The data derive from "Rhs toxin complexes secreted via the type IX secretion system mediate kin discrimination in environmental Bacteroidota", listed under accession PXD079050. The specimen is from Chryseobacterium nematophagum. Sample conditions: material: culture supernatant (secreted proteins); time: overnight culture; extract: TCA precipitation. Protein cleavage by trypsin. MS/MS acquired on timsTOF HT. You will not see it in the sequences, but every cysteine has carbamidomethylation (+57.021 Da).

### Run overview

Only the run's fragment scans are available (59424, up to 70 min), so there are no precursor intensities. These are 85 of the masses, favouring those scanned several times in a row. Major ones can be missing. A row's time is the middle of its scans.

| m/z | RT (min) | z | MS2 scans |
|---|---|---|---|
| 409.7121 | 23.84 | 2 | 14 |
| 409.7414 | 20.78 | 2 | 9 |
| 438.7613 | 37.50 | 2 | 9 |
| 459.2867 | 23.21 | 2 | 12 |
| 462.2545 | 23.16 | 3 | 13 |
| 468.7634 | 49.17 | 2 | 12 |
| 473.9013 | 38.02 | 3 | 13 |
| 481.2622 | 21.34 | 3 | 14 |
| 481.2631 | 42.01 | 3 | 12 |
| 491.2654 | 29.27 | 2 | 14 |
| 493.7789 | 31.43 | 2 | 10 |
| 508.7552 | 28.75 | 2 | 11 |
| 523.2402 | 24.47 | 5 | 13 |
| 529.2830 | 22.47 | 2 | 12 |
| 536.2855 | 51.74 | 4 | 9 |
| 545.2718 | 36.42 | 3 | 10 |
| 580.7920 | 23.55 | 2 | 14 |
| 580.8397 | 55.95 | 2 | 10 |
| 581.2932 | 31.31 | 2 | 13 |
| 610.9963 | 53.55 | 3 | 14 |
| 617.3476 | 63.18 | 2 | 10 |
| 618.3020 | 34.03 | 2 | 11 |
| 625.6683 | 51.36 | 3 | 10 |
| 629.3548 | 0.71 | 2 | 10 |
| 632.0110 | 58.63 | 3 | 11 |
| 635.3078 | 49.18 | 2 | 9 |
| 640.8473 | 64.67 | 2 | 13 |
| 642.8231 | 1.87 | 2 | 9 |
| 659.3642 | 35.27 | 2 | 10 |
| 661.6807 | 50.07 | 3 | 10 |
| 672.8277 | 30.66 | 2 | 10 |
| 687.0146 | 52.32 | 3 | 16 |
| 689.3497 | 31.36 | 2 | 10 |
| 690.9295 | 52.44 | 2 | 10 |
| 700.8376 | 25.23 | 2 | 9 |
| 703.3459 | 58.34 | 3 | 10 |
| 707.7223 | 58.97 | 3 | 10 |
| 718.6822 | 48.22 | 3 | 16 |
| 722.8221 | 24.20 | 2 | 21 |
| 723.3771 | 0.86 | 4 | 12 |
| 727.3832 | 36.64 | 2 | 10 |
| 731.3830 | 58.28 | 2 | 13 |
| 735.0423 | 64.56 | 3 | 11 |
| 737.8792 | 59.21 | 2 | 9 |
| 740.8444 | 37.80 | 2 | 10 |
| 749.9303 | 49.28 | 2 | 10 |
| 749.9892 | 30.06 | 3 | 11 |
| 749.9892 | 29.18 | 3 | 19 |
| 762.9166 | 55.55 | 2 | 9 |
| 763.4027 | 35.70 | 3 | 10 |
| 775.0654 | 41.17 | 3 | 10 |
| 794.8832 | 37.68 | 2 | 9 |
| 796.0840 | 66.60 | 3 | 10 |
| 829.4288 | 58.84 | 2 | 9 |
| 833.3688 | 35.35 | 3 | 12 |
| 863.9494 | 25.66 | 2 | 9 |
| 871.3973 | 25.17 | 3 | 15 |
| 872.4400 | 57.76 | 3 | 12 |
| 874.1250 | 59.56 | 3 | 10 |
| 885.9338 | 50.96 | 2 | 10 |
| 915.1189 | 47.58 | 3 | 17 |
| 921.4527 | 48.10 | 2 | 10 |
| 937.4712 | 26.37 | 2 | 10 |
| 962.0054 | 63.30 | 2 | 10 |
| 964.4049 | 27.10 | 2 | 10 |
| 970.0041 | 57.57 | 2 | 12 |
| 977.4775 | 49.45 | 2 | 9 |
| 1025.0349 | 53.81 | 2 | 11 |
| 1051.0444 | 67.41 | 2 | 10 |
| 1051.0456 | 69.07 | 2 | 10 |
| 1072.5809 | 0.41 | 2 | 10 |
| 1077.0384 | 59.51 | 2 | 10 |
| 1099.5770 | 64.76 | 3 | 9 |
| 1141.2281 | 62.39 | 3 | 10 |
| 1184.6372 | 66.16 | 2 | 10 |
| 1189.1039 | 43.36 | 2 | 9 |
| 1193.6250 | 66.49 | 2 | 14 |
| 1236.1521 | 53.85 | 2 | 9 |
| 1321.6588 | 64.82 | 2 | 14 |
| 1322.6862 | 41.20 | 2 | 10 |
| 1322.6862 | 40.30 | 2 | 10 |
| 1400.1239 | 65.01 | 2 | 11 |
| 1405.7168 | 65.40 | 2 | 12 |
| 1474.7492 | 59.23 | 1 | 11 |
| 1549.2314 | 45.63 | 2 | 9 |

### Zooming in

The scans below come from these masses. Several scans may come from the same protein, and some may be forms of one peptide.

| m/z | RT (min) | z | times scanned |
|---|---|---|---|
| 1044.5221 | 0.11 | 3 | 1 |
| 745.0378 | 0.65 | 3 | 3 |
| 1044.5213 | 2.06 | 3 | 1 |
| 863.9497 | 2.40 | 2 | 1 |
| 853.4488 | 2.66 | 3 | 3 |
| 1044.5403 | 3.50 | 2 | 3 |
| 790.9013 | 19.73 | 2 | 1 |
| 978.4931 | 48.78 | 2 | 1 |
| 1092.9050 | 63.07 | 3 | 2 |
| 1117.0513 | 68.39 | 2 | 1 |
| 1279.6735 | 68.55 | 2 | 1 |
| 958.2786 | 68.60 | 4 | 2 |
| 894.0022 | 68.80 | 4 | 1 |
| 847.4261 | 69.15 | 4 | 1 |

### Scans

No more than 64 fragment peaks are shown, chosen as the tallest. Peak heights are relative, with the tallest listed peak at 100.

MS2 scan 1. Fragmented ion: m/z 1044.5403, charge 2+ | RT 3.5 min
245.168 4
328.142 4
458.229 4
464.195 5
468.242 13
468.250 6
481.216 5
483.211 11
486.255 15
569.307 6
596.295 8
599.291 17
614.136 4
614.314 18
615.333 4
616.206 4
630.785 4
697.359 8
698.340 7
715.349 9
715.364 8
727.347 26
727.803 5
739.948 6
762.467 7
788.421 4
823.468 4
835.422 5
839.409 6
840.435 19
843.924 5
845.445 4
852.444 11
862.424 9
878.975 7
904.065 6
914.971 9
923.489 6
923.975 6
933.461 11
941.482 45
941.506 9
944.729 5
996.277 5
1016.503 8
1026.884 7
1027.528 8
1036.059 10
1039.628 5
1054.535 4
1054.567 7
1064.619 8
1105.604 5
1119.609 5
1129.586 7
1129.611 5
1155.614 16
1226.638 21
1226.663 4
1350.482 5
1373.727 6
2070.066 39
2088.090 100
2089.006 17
Peptide: IEAATQTFATITLQNYFR
Match confidence: very high
Protein: Protein translocase subunit SecA (secA, A0A3M7TCD5)
Annotated peaks:
b5-H2O: 468.242
b5: 486.255
y9-H2O++: 569.307
b6-H2O: 596.295
y4: 599.291
b6: 614.314
b7-H2O: 697.359
b7-NH3: 698.340
b7: 715.364
y5: 727.347
y6: 840.435
y14-NH3++: 843.924
y14++: 852.444
b8: 862.424
y16-NH3++: 914.971
y16++: 923.489
b9: 933.461
y7: 941.482
b10-H2O: 1016.503
y8: 1054.567
b11-H2O: 1129.586
y9: 1155.614
y10: 1226.663
y11: 1373.727

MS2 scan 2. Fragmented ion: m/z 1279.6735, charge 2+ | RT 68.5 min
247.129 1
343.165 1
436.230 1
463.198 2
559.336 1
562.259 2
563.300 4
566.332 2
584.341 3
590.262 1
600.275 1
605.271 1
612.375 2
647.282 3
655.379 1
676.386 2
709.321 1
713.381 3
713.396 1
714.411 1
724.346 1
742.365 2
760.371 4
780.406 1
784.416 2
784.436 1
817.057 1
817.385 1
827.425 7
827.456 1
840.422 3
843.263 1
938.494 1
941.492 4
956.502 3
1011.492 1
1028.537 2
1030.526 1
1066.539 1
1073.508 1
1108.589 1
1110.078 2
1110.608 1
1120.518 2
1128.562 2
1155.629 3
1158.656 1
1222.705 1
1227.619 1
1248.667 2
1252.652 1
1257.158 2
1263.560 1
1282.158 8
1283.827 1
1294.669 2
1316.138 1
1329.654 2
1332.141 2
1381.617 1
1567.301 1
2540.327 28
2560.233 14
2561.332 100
Compared with scan 1, the neutral mass is about 470.27 Da heavier. Shared peaks include that scan's y6, y7 and y9. Shifted by that mass: that scan's b5 to 956.502 (b9 here).
Peptide: ENVKIEAATQTFATITLQNYFR
Match confidence: high
Protein: Protein translocase subunit SecA (secA, A0A3M7TCD5)
Annotated peaks:
b3: 343.165
b5-H2O: 566.332
b5: 584.341
b6: 713.381
b7: 784.416
y6: 840.422
b9-H2O: 938.494
y7: 941.492
b9: 956.502
b19-H2O++: 1028.537
b10-H2O: 1066.539
y19++: 1108.589
b20-H2O++: 1110.078
y9: 1155.629

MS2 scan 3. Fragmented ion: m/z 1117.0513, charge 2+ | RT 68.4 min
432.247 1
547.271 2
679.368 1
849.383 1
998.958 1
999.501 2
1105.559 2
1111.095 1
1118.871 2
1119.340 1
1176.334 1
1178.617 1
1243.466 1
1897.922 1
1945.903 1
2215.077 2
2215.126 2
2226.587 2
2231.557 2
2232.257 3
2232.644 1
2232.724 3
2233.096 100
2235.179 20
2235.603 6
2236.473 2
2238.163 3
Peptide: AYTLFEKDDEYVVIDGEVK
Match confidence: low
Protein: Protein translocase subunit SecA (secA, A0A3M7TCD5), if the peptide is right
Annotated peaks:
y4: 432.247
y5: 547.271
y16: 1897.922
parent: 2233.096

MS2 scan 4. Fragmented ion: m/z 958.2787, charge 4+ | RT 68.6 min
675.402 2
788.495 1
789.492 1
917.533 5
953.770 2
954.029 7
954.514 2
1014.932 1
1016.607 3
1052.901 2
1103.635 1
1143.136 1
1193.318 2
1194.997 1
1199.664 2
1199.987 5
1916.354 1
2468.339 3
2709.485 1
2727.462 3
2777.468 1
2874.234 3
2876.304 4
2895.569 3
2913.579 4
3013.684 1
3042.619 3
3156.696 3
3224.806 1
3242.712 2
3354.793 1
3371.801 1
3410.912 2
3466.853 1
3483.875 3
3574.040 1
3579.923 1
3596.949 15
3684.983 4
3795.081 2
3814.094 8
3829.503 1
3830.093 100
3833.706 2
Peptide: EKYNAVIEEVEKLTAEGRPVLVGTTSVEISQLLSK
Match confidence: high
Protein: Protein translocase subunit SecA (secA, A0A3M7TCD5)
Annotated peaks:
y6: 675.402
y7: 788.495
y8: 917.533
parent-H2O++++: 953.770
parent-NH3++++: 954.029
y9: 1016.607
y10: 1103.635
y22++: 1143.136
y23++: 1199.664
b22: 2468.339
b25-H2O: 2709.485
b25: 2727.462
b27-H2O: 2895.569
b27: 2913.579
b28: 3042.619
y30: 3224.806
b30: 3242.712
b32-NH3: 3466.853
b32: 3483.875
b33-NH3: 3579.923
b33: 3596.949
parent: 3830.093

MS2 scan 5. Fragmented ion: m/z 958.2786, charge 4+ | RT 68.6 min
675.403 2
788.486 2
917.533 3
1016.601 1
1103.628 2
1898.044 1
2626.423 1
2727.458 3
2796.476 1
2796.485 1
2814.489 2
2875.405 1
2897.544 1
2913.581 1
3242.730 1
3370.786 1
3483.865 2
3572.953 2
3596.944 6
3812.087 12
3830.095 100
The same precursor as scan 4 and at about the same time. Recurring here: scan 4's b30, b32, b33, y6, y7, y8, y9 and y10.
Peptide: EKYNAVIEEVEKLTAEGRPVLVGTTSVEISQLLSK
Match confidence: high
Protein: Protein translocase subunit SecA (secA, A0A3M7TCD5)
Annotated peaks:
y6: 675.403
y7: 788.486
y8: 917.533
y9: 1016.601
y10: 1103.628
b24: 2626.423
b25: 2727.458
b26-H2O: 2796.476
b26: 2814.489
b27: 2913.581
b30: 3242.730
b31: 3370.786
b32: 3483.865
y33: 3572.953
b33: 3596.944
parent: 3830.095

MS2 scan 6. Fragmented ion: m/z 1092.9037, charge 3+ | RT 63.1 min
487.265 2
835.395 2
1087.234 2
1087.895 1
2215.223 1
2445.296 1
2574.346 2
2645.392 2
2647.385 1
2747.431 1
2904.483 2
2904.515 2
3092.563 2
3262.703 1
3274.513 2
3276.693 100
Peptide: LAGMTGTAETEAGELWEIYKLDVVVIPTNR
Match confidence: low
Protein: Protein translocase subunit SecA (secA, A0A3M7TCD5), if the peptide is right
Annotated peaks:
y4: 487.265
parent-NH3+++: 1087.234
y19: 2215.223
y21: 2445.296
y22: 2574.346
y23: 2645.392
y26: 2904.483
y28: 3092.563
parent: 3276.693

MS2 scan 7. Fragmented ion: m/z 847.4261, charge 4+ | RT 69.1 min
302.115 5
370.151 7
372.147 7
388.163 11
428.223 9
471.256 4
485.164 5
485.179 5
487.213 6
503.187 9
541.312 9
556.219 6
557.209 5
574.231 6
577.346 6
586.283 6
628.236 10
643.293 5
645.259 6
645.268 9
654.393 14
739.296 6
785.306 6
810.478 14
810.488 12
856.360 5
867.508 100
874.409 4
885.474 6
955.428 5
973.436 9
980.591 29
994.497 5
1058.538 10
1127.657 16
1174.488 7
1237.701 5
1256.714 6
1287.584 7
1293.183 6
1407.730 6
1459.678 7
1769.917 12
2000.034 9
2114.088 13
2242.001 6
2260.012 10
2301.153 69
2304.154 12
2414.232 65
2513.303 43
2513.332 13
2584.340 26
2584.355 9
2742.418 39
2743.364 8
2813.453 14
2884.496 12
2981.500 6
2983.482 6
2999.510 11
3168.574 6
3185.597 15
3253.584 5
Peptide: NSWDAAGTAVIWDMVHYDVQFIGGVILHSGK
Match confidence: very high
Protein: Protein translocase subunit SecA (secA, A0A3M7TCD5)
Annotated peaks:
internal-WD: 302.115
b3-H2O: 370.151
b3: 388.163
y4: 428.223
b4-H2O: 485.179
b4: 503.187
y5: 541.312
b5-H2O: 556.219
b5-NH3: 557.209
b5: 574.231
b6-NH3: 628.236
b6: 645.259
y6: 654.393
y8: 810.488
b9-H2O: 856.360
y9: 867.508
y16++: 885.474
b10-H2O: 955.428
b10: 973.436
y10: 980.591
y11: 1127.657
y12-H2O: 1237.701
y16: 1769.917
y18: 2000.034
b20-H2O: 2242.001
b20: 2260.012
y20: 2301.153
y21: 2414.232
y22: 2513.303
y23: 2584.340
y25: 2742.418
y26: 2813.453
y27: 2884.496
y28-H2O: 2981.500
y28: 2999.510
y29-NH3: 3168.574
y29: 3185.597

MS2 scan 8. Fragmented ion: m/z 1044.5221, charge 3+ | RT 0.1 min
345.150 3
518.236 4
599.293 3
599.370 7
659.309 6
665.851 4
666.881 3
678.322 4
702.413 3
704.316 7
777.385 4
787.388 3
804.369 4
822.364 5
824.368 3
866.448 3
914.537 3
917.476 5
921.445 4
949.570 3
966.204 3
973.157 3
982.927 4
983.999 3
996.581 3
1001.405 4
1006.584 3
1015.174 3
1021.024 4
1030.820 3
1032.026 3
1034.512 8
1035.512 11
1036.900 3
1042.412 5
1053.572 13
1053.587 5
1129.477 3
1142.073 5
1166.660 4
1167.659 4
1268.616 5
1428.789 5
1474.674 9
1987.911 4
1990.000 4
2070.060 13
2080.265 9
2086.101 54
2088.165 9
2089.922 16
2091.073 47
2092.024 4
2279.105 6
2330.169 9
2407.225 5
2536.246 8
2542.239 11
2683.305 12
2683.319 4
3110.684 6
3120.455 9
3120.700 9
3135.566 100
Peptide: AYTLFEKDDEYVVIDGEVKIVDEQTGR
Match confidence: high
Protein: Protein translocase subunit SecA (secA, A0A3M7TCD5)
Annotated peaks:
y12++: 665.851
b13++: 787.388
y7: 804.369
y8: 917.476
b16-NH3++: 921.445
y22++: 1268.616
b12: 1474.674
b17: 1987.911
y20: 2279.105
y21: 2407.225
y22: 2536.246
b22: 2542.239
y23: 2683.305
Looks chimeric with: LMDEGIYVIGFFYPVVPK, charge 2, m/z 1044.05; its peaks: b6 659.309, b7 822.364, y9 1053.572, y10 1166.660, y12 1428.789

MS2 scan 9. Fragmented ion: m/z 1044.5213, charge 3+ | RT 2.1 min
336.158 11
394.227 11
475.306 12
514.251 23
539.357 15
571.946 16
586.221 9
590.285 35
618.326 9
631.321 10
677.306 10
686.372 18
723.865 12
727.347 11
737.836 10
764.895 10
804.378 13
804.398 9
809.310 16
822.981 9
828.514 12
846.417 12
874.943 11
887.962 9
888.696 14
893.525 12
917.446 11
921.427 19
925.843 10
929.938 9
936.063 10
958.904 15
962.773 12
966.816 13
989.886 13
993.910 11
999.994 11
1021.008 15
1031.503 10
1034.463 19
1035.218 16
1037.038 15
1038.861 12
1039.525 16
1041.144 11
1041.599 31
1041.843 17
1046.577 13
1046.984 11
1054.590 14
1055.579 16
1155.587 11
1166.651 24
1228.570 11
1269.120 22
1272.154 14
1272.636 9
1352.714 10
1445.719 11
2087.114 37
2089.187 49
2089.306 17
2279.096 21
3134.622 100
Peptide: AYTLFEKDDEYVVIDGEVKIVDEQTGR
Match confidence: high
Protein: Protein translocase subunit SecA (secA, A0A3M7TCD5)
Annotated peaks:
b3: 336.158
y5: 590.285
b12++: 737.836
y7: 804.378
b16-NH3++: 921.427
b16++: 929.938
b20-H2O++: 1155.587
y13: 1445.719
y20: 2279.096

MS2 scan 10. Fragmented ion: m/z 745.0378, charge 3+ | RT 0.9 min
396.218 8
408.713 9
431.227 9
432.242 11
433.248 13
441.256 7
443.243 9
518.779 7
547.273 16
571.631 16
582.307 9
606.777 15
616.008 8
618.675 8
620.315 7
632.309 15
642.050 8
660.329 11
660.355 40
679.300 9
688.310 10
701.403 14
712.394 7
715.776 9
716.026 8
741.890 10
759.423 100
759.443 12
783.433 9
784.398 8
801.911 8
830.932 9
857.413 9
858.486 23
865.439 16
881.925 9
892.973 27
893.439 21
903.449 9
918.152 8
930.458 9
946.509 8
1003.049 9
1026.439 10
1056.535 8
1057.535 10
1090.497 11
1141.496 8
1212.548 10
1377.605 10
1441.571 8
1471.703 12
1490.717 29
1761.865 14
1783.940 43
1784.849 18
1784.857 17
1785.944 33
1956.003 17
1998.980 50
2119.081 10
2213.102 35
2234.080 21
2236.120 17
Peptide: AYTLFEKDDEYVVIDGEVK
Match confidence: high
Protein: Protein translocase subunit SecA (secA, A0A3M7TCD5)
Annotated peaks:
b4-H2O: 431.227
y4: 432.242
y5: 547.273
b10++: 606.777
y6: 660.355
b11-H2O++: 679.300
b11++: 688.310
y7: 759.423
y8: 858.486
b10: 1212.548
y13-H2O: 1490.717
b15-NH3: 1784.849
y15: 1784.857
y17: 1998.980

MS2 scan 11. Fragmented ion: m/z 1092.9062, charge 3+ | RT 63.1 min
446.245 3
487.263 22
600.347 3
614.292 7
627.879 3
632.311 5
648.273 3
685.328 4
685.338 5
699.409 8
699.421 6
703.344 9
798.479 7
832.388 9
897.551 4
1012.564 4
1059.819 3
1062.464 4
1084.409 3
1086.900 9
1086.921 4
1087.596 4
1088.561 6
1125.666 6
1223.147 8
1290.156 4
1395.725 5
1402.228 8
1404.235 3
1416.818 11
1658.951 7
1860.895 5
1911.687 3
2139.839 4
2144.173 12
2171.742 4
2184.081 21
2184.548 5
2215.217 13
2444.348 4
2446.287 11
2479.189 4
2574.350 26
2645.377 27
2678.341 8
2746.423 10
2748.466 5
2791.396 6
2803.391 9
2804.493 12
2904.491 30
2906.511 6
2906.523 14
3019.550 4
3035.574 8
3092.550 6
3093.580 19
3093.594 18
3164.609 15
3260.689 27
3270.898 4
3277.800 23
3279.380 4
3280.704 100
Peptide: LAGMTGTAETEAGELWEIYKLDVVVIPTNR
Match confidence: very high
Protein: Protein translocase subunit SecA (secA, A0A3M7TCD5)
Annotated peaks:
y4: 487.263
y5: 600.347
b7-H2O: 614.292
b7: 632.311
b8-H2O: 685.338
y6: 699.409
b8: 703.344
y7: 798.479
b9: 832.388
y8: 897.551
y9: 1012.564
b11: 1062.464
parent-H2O+++: 1086.900
y10: 1125.666
y21++: 1223.147
b26++: 1395.725
y25++: 1402.228
y12: 1416.818
y14: 1658.951
b18: 1860.895
y18: 2144.173
y19: 2215.217
b23: 2479.189
y22: 2574.350
y23: 2645.377
y24: 2746.423
y26: 2904.491
y27: 3035.574
y28: 3092.550

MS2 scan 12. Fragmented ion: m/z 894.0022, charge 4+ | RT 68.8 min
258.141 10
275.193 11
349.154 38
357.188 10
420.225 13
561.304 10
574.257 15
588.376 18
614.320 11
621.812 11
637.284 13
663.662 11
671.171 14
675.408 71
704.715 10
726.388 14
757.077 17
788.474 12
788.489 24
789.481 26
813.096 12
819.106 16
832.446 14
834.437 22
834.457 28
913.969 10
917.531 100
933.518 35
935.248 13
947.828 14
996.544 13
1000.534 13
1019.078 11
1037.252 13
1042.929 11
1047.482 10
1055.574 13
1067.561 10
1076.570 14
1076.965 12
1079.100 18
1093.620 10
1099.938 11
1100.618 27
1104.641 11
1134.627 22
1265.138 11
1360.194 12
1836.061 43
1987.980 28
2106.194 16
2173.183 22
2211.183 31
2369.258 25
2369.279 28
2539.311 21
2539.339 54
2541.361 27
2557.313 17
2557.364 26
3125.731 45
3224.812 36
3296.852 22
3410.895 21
Compared with scan 5, this peptide measures about 257.11 Da lighter. Shared peaks include scan 5's y6, y7 and y8. Shifted by that mass: scan 5's b24 to 2369.279 (b22 here), b26 to 2557.364 (b24 here).
Peptide: YNAVIEEVEKLTAEGRPVLVGTTSVEISQLLSK
Match confidence: high
Protein: Protein translocase subunit SecA (secA, A0A3M7TCD5)
Annotated peaks:
b3: 349.154
b5: 561.304
y5: 588.376
y6: 675.408
b19+++: 704.715
y7: 788.489
y8: 917.531
b9: 1047.482
b21++: 1134.627
b20: 2211.183
b22: 2369.279
b24-H2O: 2539.339
b24: 2557.364
y29: 3125.731
y30: 3224.812

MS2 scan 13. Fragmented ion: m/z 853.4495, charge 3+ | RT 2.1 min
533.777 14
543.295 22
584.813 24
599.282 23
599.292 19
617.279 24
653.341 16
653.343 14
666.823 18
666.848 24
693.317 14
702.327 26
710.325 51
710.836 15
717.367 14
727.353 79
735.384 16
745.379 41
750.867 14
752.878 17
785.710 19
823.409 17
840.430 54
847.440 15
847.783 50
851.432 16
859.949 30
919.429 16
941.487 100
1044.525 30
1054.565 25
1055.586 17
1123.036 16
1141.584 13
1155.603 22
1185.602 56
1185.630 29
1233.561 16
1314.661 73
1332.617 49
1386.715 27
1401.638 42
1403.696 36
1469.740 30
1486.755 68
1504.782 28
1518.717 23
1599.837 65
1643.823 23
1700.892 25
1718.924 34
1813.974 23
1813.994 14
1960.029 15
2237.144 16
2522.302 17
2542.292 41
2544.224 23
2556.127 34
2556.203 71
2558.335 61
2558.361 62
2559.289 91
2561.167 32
Same neutral mass as scan 2, at another charge, but 66 min earlier. Recurring here: scan 2's y6, y7 and y9.
Peptide: ENVKIEAATQTFATITLQNYFR
Match confidence: high
Protein: Protein translocase subunit SecA (secA, A0A3M7TCD5)
Annotated peaks:
b10-H2O++: 533.777
y4: 599.292
b12++: 666.848
y5-NH3: 710.325
y5: 727.353
b14++: 752.878
y6-NH3: 823.409
y6: 840.430
parent-H2O+++: 847.440
parent-NH3+++: 847.783
b16-NH3++: 851.432
b16++: 859.949
y7: 941.487
y18++: 1044.525
y8: 1054.565
y9: 1155.603
b11: 1185.602
b12-H2O: 1314.661
b13-NH3: 1386.715
b13: 1403.696
b14-H2O: 1486.755
b14: 1504.782
b15-H2O: 1599.837
b16-H2O: 1700.892
b16: 1718.924
b17-H2O: 1813.974
b18: 1960.029
b20: 2237.144

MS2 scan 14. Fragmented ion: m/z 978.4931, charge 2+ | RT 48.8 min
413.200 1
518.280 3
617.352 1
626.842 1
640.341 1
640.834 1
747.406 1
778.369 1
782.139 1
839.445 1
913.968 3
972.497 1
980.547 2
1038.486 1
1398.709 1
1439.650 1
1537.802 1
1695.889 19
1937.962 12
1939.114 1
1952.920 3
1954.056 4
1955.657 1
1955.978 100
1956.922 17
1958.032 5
Peptide: EMPTVDKDLYFVIEEK
Match confidence: high
Protein: Protein translocase subunit SecA (secA, A0A3M7TCD5)
Annotated peaks:
y4: 518.280
y5: 617.352
y14-H2O++: 839.445
y15++: 913.968
y11: 1398.709
y14: 1695.889
parent: 1955.978

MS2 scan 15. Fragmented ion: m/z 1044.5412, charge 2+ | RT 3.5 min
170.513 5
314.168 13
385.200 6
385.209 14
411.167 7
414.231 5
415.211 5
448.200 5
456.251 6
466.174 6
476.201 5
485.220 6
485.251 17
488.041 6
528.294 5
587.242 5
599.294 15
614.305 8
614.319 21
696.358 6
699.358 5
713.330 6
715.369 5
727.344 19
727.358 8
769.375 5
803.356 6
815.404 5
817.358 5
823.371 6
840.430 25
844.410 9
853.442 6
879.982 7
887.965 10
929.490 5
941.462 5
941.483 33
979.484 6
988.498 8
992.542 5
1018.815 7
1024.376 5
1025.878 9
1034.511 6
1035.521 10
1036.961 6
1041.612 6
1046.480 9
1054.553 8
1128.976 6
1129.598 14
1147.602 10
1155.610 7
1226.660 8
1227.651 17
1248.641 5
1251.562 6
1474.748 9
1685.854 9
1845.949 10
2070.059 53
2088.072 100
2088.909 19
Same precursor as scan 1 and at about the same time. Recurring here: scan 1's b7, y4, y5, y6, y7, y8, y9 and y10.
Peptide: IEAATQTFATITLQNYFR
Match confidence: very high
Protein: Protein translocase subunit SecA (secA, A0A3M7TCD5)
Annotated peaks:
b3: 314.168
b4: 385.209
y3: 485.251
y4: 599.294
b6: 614.319
b7: 715.369
y5: 727.358
y6: 840.430
b8-H2O: 844.410
y15++: 887.965
y7: 941.483
y17-NH3++: 979.484
b10: 1034.511
parent-H2O++: 1035.521
y8: 1054.553
b11-H2O: 1129.598
b11: 1147.602
y9: 1155.610
y10: 1226.660
b12: 1248.641
y12: 1474.748
y14-H2O: 1685.854
y16: 1845.949
parent: 2088.072

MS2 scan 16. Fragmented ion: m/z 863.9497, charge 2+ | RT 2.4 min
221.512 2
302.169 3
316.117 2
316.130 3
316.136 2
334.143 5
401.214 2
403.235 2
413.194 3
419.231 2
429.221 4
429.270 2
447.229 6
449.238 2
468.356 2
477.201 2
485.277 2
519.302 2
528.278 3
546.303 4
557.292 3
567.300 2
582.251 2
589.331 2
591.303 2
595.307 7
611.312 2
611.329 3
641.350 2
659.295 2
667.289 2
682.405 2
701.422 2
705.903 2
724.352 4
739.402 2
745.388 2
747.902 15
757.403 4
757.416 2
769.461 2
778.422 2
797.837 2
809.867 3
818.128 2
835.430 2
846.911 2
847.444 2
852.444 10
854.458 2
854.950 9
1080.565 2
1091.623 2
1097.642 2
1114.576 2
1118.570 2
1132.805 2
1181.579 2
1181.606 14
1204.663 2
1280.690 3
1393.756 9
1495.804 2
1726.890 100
Peptide: TMTIVTDLKEAFETK
Match confidence: very high
Protein: Protein translocase subunit SecA (secA, A0A3M7TCD5)
Annotated peaks:
b3-H2O: 316.130
b3: 334.143
a4: 419.231
b4-H2O: 429.221
b4: 447.229
internal-EAFE: 477.201
b5-H2O: 528.278
b5: 546.303
y10++: 591.303
y5: 595.307
y6: 724.352
y13-NH3++: 739.402
y13++: 747.902
y7-NH3: 835.430
y7: 852.444
parent-H2O++: 854.950
y9: 1080.565
b10-H2O: 1114.576
y10: 1181.606
y11: 1280.690
y12: 1393.756
parent: 1726.890

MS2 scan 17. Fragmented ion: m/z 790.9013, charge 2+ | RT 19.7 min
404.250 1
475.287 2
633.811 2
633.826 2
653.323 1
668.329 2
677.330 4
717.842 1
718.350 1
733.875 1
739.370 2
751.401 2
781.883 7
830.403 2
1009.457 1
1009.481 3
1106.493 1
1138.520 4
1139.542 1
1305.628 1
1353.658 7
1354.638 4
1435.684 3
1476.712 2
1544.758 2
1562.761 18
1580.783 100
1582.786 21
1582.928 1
Peptide: NLSKEEEFEAKEK
Match confidence: very high
Protein: Protein translocase subunit SecA (secA, A0A3M7TCD5)
Annotated peaks:
y3: 404.250
y4: 475.287
y10++: 633.811
b11++: 653.323
y11-H2O++: 668.329
y11++: 677.330
b12++: 717.842
b12++ 13C: 718.350
y12++: 733.875
y6: 751.401
parent-H2O++: 781.883
b7: 830.403
y8: 1009.481
b9: 1106.493
y9: 1138.520
b11: 1305.628
y11: 1353.658
parent: 1580.783

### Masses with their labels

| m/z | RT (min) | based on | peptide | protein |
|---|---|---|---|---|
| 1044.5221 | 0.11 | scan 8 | AYTLFEKDDEYVVIDGEVKIVDEQTGR | secA |
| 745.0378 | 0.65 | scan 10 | AYTLFEKDDEYVVIDGEVK | secA |
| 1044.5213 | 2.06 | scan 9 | AYTLFEKDDEYVVIDGEVKIVDEQTGR | secA |
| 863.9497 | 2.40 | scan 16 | TMTIVTDLKEAFETK | secA |
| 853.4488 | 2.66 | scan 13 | ENVKIEAATQTFATITLQNYFR | secA |
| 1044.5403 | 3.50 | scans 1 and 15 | IEAATQTFATITLQNYFR | secA |
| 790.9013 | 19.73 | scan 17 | NLSKEEEFEAKEK | secA |
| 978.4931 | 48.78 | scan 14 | EMPTVDKDLYFVIEEK | secA |
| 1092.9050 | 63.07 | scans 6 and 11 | LAGMTGTAETEAGELWEIYKLDVVVIPTNR | secA |
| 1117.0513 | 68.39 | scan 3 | AYTLFEKDDEYVVIDGEVK (uncertain) | secA, if the peptide is right |
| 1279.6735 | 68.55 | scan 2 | ENVKIEAATQTFATITLQNYFR | secA |
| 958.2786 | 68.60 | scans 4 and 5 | EKYNAVIEEVEKLTAEGRPVLVGTTSVEISQLLSK | secA |
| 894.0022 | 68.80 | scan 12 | YNAVIEEVEKLTAEGRPVLVGTTSVEISQLLSK | secA |
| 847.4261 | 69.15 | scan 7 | NSWDAAGTAVIWDMVHYDVQFIGGVILHSGK | secA |

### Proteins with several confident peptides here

- Scans 1, 2, 4, 5, 7, 8, 9, 10, 11, 12, 13, 14, 15, 16 and 17: 11 peptides of Protein translocase subunit SecA (secA, A0A3M7TCD5). These scans cover residues 159-189, 410-425, 465-477, 498-524, 543-564, 569-598, 615-649 and 931-945 of its 1024 residues. Scans 3 and 6 may belong here too.